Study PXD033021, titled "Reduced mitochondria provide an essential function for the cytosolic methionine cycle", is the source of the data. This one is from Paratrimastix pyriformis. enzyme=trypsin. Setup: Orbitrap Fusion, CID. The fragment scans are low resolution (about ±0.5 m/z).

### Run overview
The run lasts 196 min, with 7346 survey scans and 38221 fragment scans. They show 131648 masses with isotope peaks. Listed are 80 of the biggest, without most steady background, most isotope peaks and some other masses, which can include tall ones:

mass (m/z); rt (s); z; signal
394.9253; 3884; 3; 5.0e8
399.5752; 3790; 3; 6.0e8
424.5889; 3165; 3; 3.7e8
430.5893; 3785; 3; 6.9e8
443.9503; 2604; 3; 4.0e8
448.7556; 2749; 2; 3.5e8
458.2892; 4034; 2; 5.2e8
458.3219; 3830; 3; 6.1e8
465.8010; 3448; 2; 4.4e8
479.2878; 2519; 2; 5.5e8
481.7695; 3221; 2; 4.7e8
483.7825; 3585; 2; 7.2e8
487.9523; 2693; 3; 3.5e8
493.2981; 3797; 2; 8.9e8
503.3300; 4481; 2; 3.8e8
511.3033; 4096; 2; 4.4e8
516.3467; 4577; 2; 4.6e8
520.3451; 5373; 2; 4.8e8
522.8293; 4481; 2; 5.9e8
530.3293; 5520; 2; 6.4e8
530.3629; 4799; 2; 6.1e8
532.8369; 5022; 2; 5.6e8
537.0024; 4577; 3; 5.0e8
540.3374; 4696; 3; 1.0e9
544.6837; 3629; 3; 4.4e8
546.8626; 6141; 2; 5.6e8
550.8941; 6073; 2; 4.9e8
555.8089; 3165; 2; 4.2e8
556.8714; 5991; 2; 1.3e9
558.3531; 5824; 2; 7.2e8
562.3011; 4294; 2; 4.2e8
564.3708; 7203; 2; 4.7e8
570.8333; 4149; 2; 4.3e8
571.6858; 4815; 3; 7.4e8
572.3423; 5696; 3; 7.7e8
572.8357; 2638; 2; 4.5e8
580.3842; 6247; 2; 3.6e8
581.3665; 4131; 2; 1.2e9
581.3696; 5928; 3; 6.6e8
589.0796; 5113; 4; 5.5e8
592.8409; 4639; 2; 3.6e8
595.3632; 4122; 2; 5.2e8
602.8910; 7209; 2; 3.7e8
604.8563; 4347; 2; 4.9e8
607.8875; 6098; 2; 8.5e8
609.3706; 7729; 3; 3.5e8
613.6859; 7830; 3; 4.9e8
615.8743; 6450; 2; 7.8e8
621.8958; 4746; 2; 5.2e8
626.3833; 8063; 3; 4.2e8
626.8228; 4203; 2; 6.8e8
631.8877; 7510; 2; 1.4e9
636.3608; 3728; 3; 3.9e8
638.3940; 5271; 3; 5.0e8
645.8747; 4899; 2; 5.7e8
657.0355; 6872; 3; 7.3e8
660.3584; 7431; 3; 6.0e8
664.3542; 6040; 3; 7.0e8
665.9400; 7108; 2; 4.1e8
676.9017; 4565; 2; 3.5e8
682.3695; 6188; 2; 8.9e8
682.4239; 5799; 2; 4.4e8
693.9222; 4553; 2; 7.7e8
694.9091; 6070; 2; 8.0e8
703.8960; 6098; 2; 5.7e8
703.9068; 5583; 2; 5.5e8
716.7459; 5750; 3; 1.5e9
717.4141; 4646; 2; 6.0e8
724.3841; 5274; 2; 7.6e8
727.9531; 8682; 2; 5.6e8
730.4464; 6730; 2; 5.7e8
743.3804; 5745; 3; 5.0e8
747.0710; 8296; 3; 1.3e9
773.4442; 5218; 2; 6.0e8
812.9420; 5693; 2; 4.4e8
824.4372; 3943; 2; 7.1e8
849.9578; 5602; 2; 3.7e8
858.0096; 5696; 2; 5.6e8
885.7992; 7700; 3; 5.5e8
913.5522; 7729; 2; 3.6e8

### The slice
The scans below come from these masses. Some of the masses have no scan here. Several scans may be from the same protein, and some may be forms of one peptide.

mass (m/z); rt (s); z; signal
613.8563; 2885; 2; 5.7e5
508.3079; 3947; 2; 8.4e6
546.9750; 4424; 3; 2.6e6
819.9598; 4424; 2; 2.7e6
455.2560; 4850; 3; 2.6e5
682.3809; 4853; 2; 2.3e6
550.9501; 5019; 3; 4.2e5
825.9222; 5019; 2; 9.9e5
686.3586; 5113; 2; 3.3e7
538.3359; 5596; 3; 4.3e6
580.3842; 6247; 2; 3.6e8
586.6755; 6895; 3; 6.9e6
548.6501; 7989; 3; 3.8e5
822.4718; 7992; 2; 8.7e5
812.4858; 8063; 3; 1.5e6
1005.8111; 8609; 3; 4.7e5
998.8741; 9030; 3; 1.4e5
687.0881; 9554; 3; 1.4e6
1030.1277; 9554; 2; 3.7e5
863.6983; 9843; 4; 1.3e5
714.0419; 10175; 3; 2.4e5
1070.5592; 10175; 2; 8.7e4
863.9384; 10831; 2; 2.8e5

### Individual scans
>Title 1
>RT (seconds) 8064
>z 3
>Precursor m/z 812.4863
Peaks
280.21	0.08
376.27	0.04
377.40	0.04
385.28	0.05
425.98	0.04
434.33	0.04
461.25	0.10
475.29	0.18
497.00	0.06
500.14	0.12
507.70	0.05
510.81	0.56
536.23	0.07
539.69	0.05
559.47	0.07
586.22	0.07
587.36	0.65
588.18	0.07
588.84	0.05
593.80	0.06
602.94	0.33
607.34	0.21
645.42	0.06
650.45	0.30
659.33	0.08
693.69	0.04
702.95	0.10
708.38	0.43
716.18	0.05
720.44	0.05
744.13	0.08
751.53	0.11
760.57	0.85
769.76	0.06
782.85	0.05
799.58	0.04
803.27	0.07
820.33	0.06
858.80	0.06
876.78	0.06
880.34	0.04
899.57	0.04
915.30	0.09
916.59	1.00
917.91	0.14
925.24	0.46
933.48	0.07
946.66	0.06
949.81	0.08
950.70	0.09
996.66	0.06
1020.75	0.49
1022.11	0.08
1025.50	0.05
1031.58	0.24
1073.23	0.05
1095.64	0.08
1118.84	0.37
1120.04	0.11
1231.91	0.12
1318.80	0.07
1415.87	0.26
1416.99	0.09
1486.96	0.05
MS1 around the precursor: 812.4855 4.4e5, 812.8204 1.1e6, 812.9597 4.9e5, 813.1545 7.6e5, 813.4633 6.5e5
What each peak is: 475.29 is b5(2+); 510.81 is b6(2+); 536.23 is y4; 587.36 is b1; 588.18 is b1 isotope; 602.94 is b8(2+); 607.34 is y5; 650.45 is b9-18(2+); 659.33 is b9(2+); 702.95 is b10(2+); 708.38 is y13(2+); 720.44 is y6; 744.13 is y14(2+); 751.53 is b11-18(2+); 760.57 is b11(2+); 858.80 is b13(2+); 876.78 is y17(2+); 899.57 is y8-17; 915.30 is b14(2+); 916.59 is y8; 925.24 is y18(2+); 949.81 is b5; 950.70 is b15(2+); 1020.75 is b6; 1031.58 is y9; 1118.84 is y10; 1120.04 is y10 isotope; 1231.91 is y11; 1318.80 is y12; 1415.87 is y13; 1416.99 is y13 isotope; 1486.96 is y14
Top hit: [TMT6plex]-K[TMT6plex]PPPAAPSLSDPVLAFLTR
Est. probability: 99%
Protein: Trafficking protein particle complex subunit 12 (PAPYR_8371, A0ABQ8UAS7)

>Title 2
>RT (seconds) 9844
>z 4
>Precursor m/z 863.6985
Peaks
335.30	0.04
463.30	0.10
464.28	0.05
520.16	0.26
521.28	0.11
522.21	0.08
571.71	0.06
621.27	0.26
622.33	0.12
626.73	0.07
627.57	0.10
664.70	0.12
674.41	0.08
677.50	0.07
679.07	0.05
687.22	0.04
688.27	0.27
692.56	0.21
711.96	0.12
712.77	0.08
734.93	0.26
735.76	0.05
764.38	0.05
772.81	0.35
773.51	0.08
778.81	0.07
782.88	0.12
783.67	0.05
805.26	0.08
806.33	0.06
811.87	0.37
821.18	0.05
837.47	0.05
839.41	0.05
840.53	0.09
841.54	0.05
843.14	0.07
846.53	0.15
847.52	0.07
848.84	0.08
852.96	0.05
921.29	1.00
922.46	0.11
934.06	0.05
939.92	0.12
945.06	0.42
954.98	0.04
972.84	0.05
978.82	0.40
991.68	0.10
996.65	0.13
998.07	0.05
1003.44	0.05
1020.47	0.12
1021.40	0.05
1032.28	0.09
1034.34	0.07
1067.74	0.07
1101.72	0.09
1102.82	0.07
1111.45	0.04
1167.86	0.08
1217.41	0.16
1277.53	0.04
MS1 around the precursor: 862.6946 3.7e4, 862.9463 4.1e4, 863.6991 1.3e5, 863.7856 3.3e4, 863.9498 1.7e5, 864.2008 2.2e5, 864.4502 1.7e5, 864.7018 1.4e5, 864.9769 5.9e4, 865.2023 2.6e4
What each peak is: 335.30 is y2; 463.30 is y3; 520.16 is y4; 521.28 is y4 isotope; 621.27 is y5; 622.33 is y5 isotope; 677.50 is b10(2+); 692.56 is y6; 782.88 is b12(2+); 846.53 is b14(2+); 939.92 is b16(2+); 945.06 is y19(2+); 1020.47 is y9; 1021.40 is y9 isotope; 1101.72 is b20-18(2+) or y10-18
Top hit: [TMT6plex]-LPYAHAC[Carbamidomethyl]VPDPLGADALAASLVSQLATGQC[Carbamidomethyl]R
Est. probability: 99%
Protein: Cathepsin B2 cysteine protease (PAPYR_7845, A0ABQ8UC18)

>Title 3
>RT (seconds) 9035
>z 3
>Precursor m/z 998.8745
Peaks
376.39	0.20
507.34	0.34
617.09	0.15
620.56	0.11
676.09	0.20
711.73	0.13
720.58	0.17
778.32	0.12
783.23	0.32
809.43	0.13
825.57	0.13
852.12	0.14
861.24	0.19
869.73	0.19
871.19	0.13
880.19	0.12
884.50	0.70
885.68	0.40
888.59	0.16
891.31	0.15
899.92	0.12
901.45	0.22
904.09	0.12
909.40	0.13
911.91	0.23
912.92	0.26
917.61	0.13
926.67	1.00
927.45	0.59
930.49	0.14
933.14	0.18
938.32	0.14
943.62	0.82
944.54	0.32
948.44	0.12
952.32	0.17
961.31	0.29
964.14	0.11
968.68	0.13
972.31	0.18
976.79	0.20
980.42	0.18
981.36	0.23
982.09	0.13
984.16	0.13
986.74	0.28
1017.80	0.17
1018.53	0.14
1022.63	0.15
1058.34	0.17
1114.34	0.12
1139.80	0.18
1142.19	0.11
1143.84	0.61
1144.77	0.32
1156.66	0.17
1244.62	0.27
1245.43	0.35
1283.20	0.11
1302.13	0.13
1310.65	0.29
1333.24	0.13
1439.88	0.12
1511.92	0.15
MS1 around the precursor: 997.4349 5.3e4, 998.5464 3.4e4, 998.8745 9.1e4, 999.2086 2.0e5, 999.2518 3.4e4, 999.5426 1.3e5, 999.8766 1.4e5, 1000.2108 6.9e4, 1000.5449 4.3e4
What each peak is: 376.39 is y1; 507.34 is y2; 620.56 is y3; 676.09 is b11-18(2+); 720.58 is b12(2+); 778.32 is y11(2+); 783.23 is y4; 884.50 is b6; 885.68 is b6 isotope; 899.92 is y14(2+); 917.61 is b16-18(2+); 926.67 is b16(2+); 943.62 is y5; 944.54 is y5 isotope; 1017.80 is b18-18(2+); 1143.84 is y7; 1144.77 is y7 isotope; 1244.62 is b21(2+); 1310.65 is b22(2+); 1439.88 is b12
Top hit: [TMT6plex]-AVLELEPTNTAAANNLSIC[Carbamidomethyl]YLMK[TMT6plex]
Est. probability: 90%
Protein: Trafficking protein particle complex subunit 12 (PAPYR_8371, A0ABQ8UAS7)

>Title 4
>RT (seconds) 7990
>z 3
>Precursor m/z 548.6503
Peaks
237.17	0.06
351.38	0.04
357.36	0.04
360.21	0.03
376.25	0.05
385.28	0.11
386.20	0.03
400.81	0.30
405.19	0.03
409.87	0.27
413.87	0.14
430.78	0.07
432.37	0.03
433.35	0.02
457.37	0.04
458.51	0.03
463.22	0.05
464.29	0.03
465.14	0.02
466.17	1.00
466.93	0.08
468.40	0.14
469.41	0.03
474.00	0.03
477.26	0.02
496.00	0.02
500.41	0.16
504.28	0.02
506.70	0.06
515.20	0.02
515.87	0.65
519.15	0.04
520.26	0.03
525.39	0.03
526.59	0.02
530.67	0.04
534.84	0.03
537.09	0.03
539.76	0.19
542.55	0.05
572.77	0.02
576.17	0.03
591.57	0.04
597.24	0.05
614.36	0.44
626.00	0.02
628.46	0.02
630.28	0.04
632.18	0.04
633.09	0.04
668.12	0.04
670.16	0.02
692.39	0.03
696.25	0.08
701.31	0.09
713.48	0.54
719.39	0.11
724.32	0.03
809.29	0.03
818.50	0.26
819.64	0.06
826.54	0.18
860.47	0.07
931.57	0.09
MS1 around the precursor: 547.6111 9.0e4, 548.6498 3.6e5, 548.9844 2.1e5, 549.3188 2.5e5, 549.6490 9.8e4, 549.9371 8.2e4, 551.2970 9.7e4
What each peak is: 357.36 is y6(2+); 385.28 is y3; 386.20 is y3 isotope; 400.81 is b6-18(2+); 409.87 is b6(2+); 413.87 is y7(2+); 466.17 is b7(2+); 500.41 is y4; 515.87 is b8(2+); 614.36 is y5; 713.48 is y6; 719.39 is b5; 818.50 is b6; 819.64 is b6 isotope; 826.54 is y7; 931.57 is b7
Top hit: [TMT6plex]-ASMLSVLVNDPIR
Est. probability: 99%
Protein: Importin beta-2 subunit family protein (PAPYR_370, A0ABQ8UVJ9)

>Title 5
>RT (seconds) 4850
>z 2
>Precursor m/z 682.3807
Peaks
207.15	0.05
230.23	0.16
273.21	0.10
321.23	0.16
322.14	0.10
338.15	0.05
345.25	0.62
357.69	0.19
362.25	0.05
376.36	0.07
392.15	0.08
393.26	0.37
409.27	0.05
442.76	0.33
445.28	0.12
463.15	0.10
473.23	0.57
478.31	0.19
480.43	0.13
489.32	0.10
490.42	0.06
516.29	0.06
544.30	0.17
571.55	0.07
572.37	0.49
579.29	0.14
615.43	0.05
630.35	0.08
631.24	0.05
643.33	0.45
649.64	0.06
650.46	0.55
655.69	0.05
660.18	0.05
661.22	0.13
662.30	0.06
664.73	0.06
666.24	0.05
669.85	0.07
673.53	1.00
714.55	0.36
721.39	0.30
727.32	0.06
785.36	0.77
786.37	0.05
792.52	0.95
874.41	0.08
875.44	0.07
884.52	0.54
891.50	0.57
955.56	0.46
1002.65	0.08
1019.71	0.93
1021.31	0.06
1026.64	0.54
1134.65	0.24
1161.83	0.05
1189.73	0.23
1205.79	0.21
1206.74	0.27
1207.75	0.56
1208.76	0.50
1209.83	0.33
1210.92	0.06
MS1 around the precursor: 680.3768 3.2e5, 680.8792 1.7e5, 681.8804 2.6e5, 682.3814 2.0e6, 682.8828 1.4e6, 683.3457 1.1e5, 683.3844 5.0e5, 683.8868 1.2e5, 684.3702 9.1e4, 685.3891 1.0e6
What each peak is: 321.23 is y2-17; 338.15 is y2; 345.25 is b1; 392.15 is y3-17; 409.27 is y3; 445.28 is a2; 473.23 is b2; 480.43 is y4; 544.30 is a3; 572.37 is b3; 579.29 is y5; 615.43 is a4; 643.33 is b4; 650.46 is y6; 673.53 is parent-18(2+); 714.55 is b5; 721.39 is y7; 785.36 is b6; 786.37 is b6 isotope; 792.52 is y8; 884.52 is b7; 891.50 is y9; 955.56 is b8; 1002.65 is y10-17; 1019.71 is y10; 1026.64 is b9; 1189.73 is b10
Top hit: [TMT6plex]-DQVAAAVAAYR
Est. probability: 99%
Protein: Importin beta-2 subunit family protein (PAPYR_370, A0ABQ8UVJ9)

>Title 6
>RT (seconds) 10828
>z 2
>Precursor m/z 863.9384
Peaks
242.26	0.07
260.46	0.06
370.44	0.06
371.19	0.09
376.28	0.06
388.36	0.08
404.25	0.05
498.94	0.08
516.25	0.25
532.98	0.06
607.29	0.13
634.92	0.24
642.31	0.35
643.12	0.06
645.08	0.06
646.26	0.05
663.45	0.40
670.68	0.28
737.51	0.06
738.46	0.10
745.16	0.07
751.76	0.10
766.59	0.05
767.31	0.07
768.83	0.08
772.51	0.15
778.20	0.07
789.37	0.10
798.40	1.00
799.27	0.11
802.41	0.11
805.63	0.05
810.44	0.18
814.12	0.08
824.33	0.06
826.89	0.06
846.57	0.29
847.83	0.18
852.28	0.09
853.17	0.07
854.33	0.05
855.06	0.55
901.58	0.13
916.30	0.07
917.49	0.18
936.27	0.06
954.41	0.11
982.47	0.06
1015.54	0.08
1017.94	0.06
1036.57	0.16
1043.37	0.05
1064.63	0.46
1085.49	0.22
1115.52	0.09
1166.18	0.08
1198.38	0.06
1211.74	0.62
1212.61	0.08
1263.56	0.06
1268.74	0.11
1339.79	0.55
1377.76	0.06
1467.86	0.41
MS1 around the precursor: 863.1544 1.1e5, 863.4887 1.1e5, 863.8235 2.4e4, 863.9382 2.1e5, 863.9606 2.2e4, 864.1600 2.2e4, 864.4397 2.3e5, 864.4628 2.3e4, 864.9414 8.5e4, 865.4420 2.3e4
What each peak is: no ion series assigned
Top hit: no reliable match

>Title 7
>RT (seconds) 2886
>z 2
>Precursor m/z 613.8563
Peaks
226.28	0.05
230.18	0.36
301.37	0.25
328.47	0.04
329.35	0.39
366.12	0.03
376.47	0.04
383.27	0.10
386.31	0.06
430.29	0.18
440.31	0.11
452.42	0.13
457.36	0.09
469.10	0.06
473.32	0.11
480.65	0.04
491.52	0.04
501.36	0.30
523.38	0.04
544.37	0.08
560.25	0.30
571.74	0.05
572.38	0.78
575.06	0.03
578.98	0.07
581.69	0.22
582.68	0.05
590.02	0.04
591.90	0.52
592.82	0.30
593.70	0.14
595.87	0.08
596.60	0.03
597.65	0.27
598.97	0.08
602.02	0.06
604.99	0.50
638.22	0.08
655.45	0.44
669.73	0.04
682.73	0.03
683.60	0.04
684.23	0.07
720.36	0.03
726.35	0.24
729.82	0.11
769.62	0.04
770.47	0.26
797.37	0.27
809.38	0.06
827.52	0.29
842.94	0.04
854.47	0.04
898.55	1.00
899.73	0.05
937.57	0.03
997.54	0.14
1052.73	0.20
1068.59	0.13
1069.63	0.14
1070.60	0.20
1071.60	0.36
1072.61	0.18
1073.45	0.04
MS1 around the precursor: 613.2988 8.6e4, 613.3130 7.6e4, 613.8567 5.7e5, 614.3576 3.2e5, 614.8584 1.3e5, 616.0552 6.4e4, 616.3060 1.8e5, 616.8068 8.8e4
What each peak is: 301.37 is a1; 329.35 is b1; 383.27 is y3-17; 430.29 is b2; 440.31 is y4-17; 457.36 is y4; 473.32 is a3; 501.36 is b3; 544.37 is a4; 572.38 is b4; 604.99 is parent-18(2+); 655.45 is y6; 726.35 is y7; 770.47 is b6; 797.37 is y8; 827.52 is b7; 898.55 is y9; 899.73 is y9 isotope; 1052.73 is b9
Top hit: [TMT6plex]-VTAAPTGPQR
Est. probability: 99%
Protein: Box H/ACA snoRNP assembly protein Shq1 (PAPYR_10360, A0ABQ8U8T7)

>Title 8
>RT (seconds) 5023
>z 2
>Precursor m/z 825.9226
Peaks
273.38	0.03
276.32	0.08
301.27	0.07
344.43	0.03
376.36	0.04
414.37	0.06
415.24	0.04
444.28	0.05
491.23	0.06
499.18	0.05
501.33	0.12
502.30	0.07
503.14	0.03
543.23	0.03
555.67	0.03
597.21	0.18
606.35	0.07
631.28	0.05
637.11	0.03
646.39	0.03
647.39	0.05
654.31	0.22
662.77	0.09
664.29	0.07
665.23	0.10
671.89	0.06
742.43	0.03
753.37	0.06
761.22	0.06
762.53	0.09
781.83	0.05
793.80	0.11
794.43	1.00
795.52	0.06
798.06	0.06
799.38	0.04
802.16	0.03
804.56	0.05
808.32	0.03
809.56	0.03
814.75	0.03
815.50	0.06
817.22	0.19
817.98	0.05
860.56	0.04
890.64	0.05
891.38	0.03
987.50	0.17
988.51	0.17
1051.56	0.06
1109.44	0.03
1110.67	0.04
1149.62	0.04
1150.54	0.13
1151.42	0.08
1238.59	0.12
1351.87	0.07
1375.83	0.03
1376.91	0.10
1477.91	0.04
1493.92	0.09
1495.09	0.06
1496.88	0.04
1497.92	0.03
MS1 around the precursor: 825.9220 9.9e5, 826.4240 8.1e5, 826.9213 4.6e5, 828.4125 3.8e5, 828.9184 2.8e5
What each peak is: 273.38 is a1; 276.32 is y2; 301.27 is b1; 414.37 is b2; 501.33 is b3; 502.30 is y4; 646.39 is b4-18; 647.39 is b4-17; 664.29 is b4; 817.22 is parent-18(2+); 987.50 is y8; 1149.62 is b8; 1150.54 is y9; 1151.42 is y9 isotope; 1375.83 is b10
Top hit: [TMT6plex]-ALSYPEC[Carbamidomethyl]VPETR
Est. probability: 99%
Protein: Cathepsin B2 cysteine protease (PAPYR_7845, A0ABQ8UC18)

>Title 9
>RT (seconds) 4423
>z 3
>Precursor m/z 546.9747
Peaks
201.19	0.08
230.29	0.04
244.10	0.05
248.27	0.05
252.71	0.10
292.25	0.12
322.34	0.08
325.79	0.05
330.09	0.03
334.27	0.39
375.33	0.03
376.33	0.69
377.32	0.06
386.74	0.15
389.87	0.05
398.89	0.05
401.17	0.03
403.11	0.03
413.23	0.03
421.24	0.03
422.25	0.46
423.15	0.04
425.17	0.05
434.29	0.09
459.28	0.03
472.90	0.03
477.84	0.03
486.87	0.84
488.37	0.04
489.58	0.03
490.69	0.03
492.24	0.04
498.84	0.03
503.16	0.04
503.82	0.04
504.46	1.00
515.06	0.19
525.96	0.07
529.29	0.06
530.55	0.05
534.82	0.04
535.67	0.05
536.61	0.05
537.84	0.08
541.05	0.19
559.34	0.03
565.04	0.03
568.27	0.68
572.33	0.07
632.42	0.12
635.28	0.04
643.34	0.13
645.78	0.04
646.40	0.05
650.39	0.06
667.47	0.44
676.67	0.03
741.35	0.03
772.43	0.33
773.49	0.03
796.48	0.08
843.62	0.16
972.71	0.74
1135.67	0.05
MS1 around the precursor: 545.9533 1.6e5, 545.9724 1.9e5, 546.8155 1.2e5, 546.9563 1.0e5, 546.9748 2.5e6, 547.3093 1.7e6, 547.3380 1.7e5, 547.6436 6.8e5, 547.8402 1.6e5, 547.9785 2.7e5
What each peak is: 252.71 is y2(2+); 322.34 is b4(2+); 334.27 is y3(2+); 376.33 is y1; 377.32 is y1 isotope; 386.74 is b5(2+); 422.25 is b6(2+); 434.29 is y5(2+); 459.28 is b2; 486.87 is b7(2+); 498.84 is y6(2+); 504.46 is y2; 541.05 is parent-18(3+); 568.27 is b8(2+); 572.33 is b3; 632.42 is b9(2+); 643.34 is b4; 650.39 is y3-17; 667.47 is y3; 772.43 is b5; 773.49 is b5 isotope; 796.48 is y4; 843.62 is b6; 972.71 is b7; 1135.67 is b8
Top hit: [TMT6plex]-TQLAEAEYQK[TMT6plex]
Est. probability: 99%
Protein: C2 domain-containing protein (PAPYR_7348, A0ABQ8UD42)

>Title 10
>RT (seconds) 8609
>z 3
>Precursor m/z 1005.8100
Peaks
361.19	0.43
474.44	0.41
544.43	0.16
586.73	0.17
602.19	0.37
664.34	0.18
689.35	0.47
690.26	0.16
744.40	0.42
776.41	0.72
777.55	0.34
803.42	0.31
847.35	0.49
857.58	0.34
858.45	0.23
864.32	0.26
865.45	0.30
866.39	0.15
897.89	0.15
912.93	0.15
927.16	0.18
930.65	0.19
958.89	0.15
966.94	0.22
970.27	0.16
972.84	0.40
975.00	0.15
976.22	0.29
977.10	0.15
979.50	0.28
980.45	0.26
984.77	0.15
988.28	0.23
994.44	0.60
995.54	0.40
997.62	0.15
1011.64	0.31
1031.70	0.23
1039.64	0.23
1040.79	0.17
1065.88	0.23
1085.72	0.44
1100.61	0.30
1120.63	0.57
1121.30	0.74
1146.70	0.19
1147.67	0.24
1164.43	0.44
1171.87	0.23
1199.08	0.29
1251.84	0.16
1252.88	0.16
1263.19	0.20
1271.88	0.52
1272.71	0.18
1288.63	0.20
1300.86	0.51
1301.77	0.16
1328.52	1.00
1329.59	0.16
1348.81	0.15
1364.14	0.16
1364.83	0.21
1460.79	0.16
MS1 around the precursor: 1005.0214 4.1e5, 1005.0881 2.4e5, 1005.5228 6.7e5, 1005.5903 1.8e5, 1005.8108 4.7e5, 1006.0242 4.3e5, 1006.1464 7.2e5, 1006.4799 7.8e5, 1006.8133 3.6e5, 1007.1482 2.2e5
What each peak is: 361.19 is y3; 474.44 is y4; 544.43 is b3; 602.19 is y6; 689.35 is y7; 690.26 is y7 isotope; 744.40 is b5; 776.41 is y8; 777.55 is y8 isotope; 847.35 is y9; 857.58 is b6; 958.89 is y18(2+); 966.94 is b15-18(2+); 976.22 is b15(2+); 994.44 is y10; 995.54 is y10 isotope; 1011.64 is b16(2+); 1100.61 is b8; 1120.63 is b18(2+); 1164.43 is b19(2+); 1251.84 is y12; 1271.88 is b22(2+); 1300.86 is b10; 1301.77 is b10 isotope; 1328.52 is b23(2+); 1460.79 is b11
Top hit: [TMT6plex]-SLNTVLDQAEC[Carbamidomethyl]GSC[Carbamidomethyl]WAFASSGAIADR
Est. probability: 99%
Protein: Cathepsin B2 cysteine protease (PAPYR_7845, A0ABQ8UC18)

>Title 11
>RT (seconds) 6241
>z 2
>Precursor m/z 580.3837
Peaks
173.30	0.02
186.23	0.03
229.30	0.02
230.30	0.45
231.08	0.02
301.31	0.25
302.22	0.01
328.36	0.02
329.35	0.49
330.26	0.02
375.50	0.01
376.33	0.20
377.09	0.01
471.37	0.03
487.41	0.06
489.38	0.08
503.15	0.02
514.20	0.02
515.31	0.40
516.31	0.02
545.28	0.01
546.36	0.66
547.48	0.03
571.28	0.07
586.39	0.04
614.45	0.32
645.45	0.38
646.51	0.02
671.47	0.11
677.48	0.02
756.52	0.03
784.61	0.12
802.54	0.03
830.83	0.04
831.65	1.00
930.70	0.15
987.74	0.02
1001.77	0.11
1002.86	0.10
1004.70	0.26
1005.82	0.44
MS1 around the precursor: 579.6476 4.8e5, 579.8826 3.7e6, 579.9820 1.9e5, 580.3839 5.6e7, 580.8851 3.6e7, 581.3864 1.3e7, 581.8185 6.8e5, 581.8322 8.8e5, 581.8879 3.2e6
What each peak is: no ion series assigned
Top hit: none found

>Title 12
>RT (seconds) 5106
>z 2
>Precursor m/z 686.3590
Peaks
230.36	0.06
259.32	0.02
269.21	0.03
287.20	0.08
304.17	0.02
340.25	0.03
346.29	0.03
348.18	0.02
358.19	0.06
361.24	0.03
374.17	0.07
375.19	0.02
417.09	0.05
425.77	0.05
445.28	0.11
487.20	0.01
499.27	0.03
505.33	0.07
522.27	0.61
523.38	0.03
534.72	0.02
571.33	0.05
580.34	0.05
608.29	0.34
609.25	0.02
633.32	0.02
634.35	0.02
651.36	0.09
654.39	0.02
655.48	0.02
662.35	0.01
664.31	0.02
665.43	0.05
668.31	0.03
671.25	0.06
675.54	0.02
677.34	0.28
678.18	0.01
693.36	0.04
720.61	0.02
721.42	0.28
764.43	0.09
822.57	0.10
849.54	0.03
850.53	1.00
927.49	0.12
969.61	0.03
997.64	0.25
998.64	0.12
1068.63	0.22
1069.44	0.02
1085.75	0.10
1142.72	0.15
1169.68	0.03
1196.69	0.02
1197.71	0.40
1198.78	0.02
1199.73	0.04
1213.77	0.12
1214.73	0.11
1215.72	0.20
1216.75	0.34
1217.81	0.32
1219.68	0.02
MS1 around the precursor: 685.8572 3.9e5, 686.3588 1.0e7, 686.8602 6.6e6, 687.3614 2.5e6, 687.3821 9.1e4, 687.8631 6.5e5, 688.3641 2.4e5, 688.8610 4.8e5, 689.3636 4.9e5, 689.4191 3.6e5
What each peak is: 287.20 is b1; 304.17 is y2; 346.29 is a2; 358.19 is y3-17; 374.17 is b2; 445.28 is b3; 505.33 is y4-17; 522.27 is y4; 523.38 is y4 isotope; 580.34 is a4; 608.29 is b4; 609.25 is b4 isotope; 633.32 is y5-18; 634.35 is y5-17; 651.36 is y5; 677.34 is parent-18(2+); 693.36 is a5; 721.42 is b5; 764.43 is y6; 822.57 is a6; 850.53 is b6; 927.49 is y7; 969.61 is a7; 997.64 is b7; 1068.63 is b8; 1069.44 is b8 isotope; 1085.75 is y9; 1169.68 is a9; 1197.71 is b9; 1198.78 is b9 isotope
Top hit: [TMT6plex]-GSAYIEFAER
Est. probability: 99%
Protein: RNA recognition motif protein (PAPYR_944, A0ABQ8UX42)

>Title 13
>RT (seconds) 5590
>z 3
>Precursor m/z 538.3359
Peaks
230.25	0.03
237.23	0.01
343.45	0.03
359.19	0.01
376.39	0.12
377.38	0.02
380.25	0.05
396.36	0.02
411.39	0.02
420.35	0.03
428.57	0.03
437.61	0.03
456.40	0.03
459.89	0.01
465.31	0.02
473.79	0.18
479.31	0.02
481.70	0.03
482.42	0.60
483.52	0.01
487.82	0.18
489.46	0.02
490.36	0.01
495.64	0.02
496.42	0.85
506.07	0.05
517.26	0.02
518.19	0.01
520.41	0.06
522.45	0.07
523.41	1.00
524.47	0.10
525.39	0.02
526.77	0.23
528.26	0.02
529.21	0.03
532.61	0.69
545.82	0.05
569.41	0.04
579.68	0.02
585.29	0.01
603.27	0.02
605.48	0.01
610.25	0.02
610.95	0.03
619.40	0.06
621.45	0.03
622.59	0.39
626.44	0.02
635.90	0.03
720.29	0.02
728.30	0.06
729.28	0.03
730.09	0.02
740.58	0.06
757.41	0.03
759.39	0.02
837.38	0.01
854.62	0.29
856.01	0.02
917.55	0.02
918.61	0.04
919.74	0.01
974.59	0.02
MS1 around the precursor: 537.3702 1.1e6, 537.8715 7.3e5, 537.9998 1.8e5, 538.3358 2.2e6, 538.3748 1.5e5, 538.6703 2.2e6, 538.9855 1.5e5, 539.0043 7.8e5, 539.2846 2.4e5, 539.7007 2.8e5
What each peak is: 343.45 is b1; 376.39 is y1; 377.38 is y1 isotope; 456.40 is b2; 496.42 is b7(2+); 523.41 is y2; 524.47 is y2 isotope; 532.61 is parent-18(3+); 545.82 is b8(2+); 569.41 is b3; 619.40 is b9(2+); 622.59 is y3; 635.90 is y9(2+); 740.58 is b5; 854.62 is b6
Top hit: [TMT6plex]-LILGNNHVFK[TMT6plex]
Est. probability: 99%
Protein: C2 domain-containing protein (PAPYR_7348, A0ABQ8UD42)

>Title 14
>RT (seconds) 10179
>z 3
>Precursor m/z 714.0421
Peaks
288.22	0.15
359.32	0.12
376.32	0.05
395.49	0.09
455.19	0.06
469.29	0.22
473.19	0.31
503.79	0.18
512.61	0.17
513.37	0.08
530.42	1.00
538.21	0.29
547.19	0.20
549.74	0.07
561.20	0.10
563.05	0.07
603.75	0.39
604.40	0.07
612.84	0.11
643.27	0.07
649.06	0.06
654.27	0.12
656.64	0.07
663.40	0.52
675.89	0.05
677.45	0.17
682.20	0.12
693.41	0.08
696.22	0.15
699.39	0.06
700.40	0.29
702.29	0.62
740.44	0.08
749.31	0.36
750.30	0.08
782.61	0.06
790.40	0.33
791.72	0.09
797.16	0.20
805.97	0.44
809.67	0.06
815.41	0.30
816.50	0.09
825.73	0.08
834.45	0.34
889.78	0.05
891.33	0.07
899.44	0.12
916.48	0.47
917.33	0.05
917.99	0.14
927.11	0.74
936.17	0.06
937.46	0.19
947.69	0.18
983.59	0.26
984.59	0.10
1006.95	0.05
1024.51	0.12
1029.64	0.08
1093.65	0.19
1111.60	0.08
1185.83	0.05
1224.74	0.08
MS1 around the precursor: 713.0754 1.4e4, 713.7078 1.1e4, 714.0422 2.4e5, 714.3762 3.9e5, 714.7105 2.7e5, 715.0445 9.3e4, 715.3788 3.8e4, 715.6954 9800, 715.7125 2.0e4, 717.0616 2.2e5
What each peak is: 288.22 is y2; 359.32 is y3; 455.19 is y4-18; 469.29 is b6(2+); 473.19 is y4; 530.42 is y5; 549.74 is y11-18(2+); 603.75 is b9-18(2+); 612.84 is b9(2+); 643.27 is y6; 663.40 is b10(2+); 675.89 is y13(2+); 677.45 is b4; 700.40 is y7; 740.44 is b12-18(2+); 749.31 is b12(2+); 790.40 is b5; 797.16 is b13-18(2+); 805.97 is b13(2+); 815.41 is y8; 816.50 is y8 isotope; 834.45 is b14(2+); 899.44 is y9-17; 916.48 is y9; 917.33 is y9 isotope; 917.99 is b16-18(2+); 927.11 is b16(2+); 937.46 is b6; 983.59 is b17(2+); 1024.51 is b7; 1029.64 is y10; 1111.60 is b8; 1224.74 is b9
Top hit: [TMT6plex]-MAMNLFSSLTDGLGNALR
Est. probability: 99%
Protein: Importin beta-2 subunit family protein (PAPYR_370, A0ABQ8UVJ9)

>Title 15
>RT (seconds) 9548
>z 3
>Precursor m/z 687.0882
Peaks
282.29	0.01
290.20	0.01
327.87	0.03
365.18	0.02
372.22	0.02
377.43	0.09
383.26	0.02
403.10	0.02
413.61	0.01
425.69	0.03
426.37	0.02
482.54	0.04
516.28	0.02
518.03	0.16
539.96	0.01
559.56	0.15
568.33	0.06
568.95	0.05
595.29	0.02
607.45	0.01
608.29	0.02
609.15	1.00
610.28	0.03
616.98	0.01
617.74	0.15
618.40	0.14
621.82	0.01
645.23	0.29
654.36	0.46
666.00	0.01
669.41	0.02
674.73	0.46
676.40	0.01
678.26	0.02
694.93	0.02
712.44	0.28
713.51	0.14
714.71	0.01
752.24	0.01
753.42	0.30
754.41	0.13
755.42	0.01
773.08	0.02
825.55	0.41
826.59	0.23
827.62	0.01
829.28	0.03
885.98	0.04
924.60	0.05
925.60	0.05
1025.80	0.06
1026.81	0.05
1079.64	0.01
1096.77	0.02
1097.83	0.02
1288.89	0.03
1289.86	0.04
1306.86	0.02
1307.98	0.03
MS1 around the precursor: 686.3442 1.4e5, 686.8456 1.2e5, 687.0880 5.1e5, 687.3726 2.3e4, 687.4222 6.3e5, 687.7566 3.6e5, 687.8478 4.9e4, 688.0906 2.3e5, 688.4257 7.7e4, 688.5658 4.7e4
What each peak is: 372.22 is b2; 377.43 is b6(2+); 518.03 is b9(2+); 559.56 is b10-18(2+); 568.33 is b10(2+); 609.15 is b11-18(2+); 617.74 is b11(2+); 645.23 is y12-18(2+) or y12-17(2+); 654.36 is b5; 674.73 is b12(2+); 712.44 is y6; 713.51 is y6 isotope; 753.42 is b6; 754.41 is b6 isotope; 825.55 is y7; 826.59 is y7 isotope; 829.28 is b15(2+); 924.60 is y8; 1025.80 is y9; 1096.77 is y10; 1097.83 is y10 isotope; 1288.89 is y12-18; 1289.86 is y12-17
Top hit: [TMT6plex]-AAPGQVPLATVLPVLLDR
Est. probability: 99%
Protein: Importin beta-2 subunit family protein (PAPYR_370, A0ABQ8UVJ9)

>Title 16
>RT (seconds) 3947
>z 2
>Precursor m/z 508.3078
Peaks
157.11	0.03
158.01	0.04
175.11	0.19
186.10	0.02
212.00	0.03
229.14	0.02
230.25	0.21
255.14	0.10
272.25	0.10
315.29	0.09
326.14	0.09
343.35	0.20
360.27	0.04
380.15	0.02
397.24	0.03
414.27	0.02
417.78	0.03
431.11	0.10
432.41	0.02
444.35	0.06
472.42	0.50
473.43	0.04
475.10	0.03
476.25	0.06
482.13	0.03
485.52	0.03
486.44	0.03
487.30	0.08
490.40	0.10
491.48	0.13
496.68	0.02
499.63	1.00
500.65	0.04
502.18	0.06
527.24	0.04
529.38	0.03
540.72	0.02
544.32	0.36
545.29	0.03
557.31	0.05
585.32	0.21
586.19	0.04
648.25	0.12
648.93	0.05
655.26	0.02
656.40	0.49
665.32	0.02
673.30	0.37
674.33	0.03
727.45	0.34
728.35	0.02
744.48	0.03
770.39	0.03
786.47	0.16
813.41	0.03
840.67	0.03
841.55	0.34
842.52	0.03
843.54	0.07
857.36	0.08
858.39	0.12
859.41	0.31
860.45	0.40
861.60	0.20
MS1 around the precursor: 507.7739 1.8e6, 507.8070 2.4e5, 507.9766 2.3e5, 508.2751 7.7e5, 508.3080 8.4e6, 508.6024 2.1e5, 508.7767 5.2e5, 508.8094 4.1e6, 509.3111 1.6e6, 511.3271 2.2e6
What each peak is: 157.11 is y1-18; 158.01 is y1-17; 175.11 is y1; 315.29 is a1; 343.35 is b1; 360.27 is y3; 414.27 is y4-17; 431.11 is y4; 444.35 is a2; 472.42 is b2; 473.43 is b2 isotope; 499.63 is parent-18(2+); 527.24 is y5-17; 544.32 is y5; 545.29 is y5 isotope; 557.31 is a3; 585.32 is b3; 586.19 is b3 isotope; 655.26 is y6-18; 656.40 is b4; 673.30 is y6; 674.33 is y6 isotope; 727.45 is b5; 728.35 is b5 isotope; 841.55 is b6; 842.52 is b6 isotope
Top hit: [TMT6plex]-LEIAANR
Est. probability: 95%
Protein: Importin beta-2 subunit family protein (PAPYR_370, A0ABQ8UVJ9)

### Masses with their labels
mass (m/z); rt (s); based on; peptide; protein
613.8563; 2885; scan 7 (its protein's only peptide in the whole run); [TMT6plex]-VTAAPTGPQR; Box H/ACA snoRNP assembly protein Shq1 (A0ABQ8U8T7) (rests on one peptide)
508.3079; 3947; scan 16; [TMT6plex]-LEIAANR; Importin beta-2 subunit family protein (A0ABQ8UVJ9)
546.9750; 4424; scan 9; [TMT6plex]-TQLAEAEYQK[TMT6plex]; C2 domain-containing protein (A0ABQ8UD42)
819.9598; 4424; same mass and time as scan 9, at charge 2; [TMT6plex]-TQLAEAEYQK[TMT6plex]; C2 domain-containing protein (A0ABQ8UD42)
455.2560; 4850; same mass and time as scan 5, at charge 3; [TMT6plex]-DQVAAAVAAYR; Importin beta-2 subunit family protein (A0ABQ8UVJ9)
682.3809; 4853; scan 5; [TMT6plex]-DQVAAAVAAYR; Importin beta-2 subunit family protein (A0ABQ8UVJ9)
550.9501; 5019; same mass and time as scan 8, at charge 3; [TMT6plex]-ALSYPEC[Carbamidomethyl]VPETR; Cathepsin B2 cysteine protease (A0ABQ8UC18)
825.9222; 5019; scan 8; [TMT6plex]-ALSYPEC[Carbamidomethyl]VPETR; Cathepsin B2 cysteine protease (A0ABQ8UC18)
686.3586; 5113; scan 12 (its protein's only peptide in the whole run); [TMT6plex]-GSAYIEFAER; RNA recognition motif protein (A0ABQ8UX42) (rests on one peptide)
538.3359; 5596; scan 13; [TMT6plex]-LILGNNHVFK[TMT6plex]; C2 domain-containing protein (A0ABQ8UD42)
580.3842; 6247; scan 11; not assigned; -
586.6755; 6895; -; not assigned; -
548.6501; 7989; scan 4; [TMT6plex]-ASMLSVLVNDPIR; Importin beta-2 subunit family protein (A0ABQ8UVJ9)
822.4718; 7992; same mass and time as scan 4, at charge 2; [TMT6plex]-ASMLSVLVNDPIR; Importin beta-2 subunit family protein (A0ABQ8UVJ9)
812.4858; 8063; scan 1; [TMT6plex]-K[TMT6plex]PPPAAPSLSDPVLAFLTR; Trafficking protein particle complex subunit 12 (A0ABQ8UAS7)
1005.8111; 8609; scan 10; [TMT6plex]-SLNTVLDQAEC[Carbamidomethyl]GSC[Carbamidomethyl]WAFASSGAIADR; Cathepsin B2 cysteine protease (A0ABQ8UC18)
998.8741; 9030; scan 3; [TMT6plex]-AVLELEPTNTAAANNLSIC[Carbamidomethyl]YLMK[TMT6plex]; Trafficking protein particle complex subunit 12 (A0ABQ8UAS7)
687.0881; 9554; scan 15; [TMT6plex]-AAPGQVPLATVLPVLLDR; Importin beta-2 subunit family protein (A0ABQ8UVJ9)
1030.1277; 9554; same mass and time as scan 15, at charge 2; [TMT6plex]-AAPGQVPLATVLPVLLDR; Importin beta-2 subunit family protein (A0ABQ8UVJ9)
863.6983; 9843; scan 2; [TMT6plex]-LPYAHAC[Carbamidomethyl]VPDPLGADALAASLVSQLATGQC[Carbamidomethyl]R; Cathepsin B2 cysteine protease (A0ABQ8UC18)
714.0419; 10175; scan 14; [TMT6plex]-MAMNLFSSLTDGLGNALR; Importin beta-2 subunit family protein (A0ABQ8UVJ9)
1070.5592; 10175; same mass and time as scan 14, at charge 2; [TMT6plex]-MAMNLFSSLTDGLGNALR; Importin beta-2 subunit family protein (A0ABQ8UVJ9)
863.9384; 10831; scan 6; not assigned; -

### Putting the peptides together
- Scans 1 and 3: 2 peptides of Trafficking protein particle complex subunit 12 (PAPYR_8371, A0ABQ8UAS7). These scans cover residues 41-59 and 414-436 of its 532 residues.
- Scans 2, 8 and 10: 3 peptides of Cathepsin B2 cysteine protease (PAPYR_7845, A0ABQ8UC18). These scans cover residues 86-111, 497-527 and 536-547 of its 677 residues.
- Scans 4, 5, 14, 15 and 16: 5 peptides of Importin beta-2 subunit family protein (PAPYR_370, A0ABQ8UVJ9). These scans cover residues 99-111, 155-172, 272-278, 1059-1076 and 1189-1199 of its 1204 residues.
- Scans 9 and 13: 2 peptides of C2 domain-containing protein (PAPYR_7348, A0ABQ8UD42). These scans cover residues 101-110 and 215-224 of its 815 residues.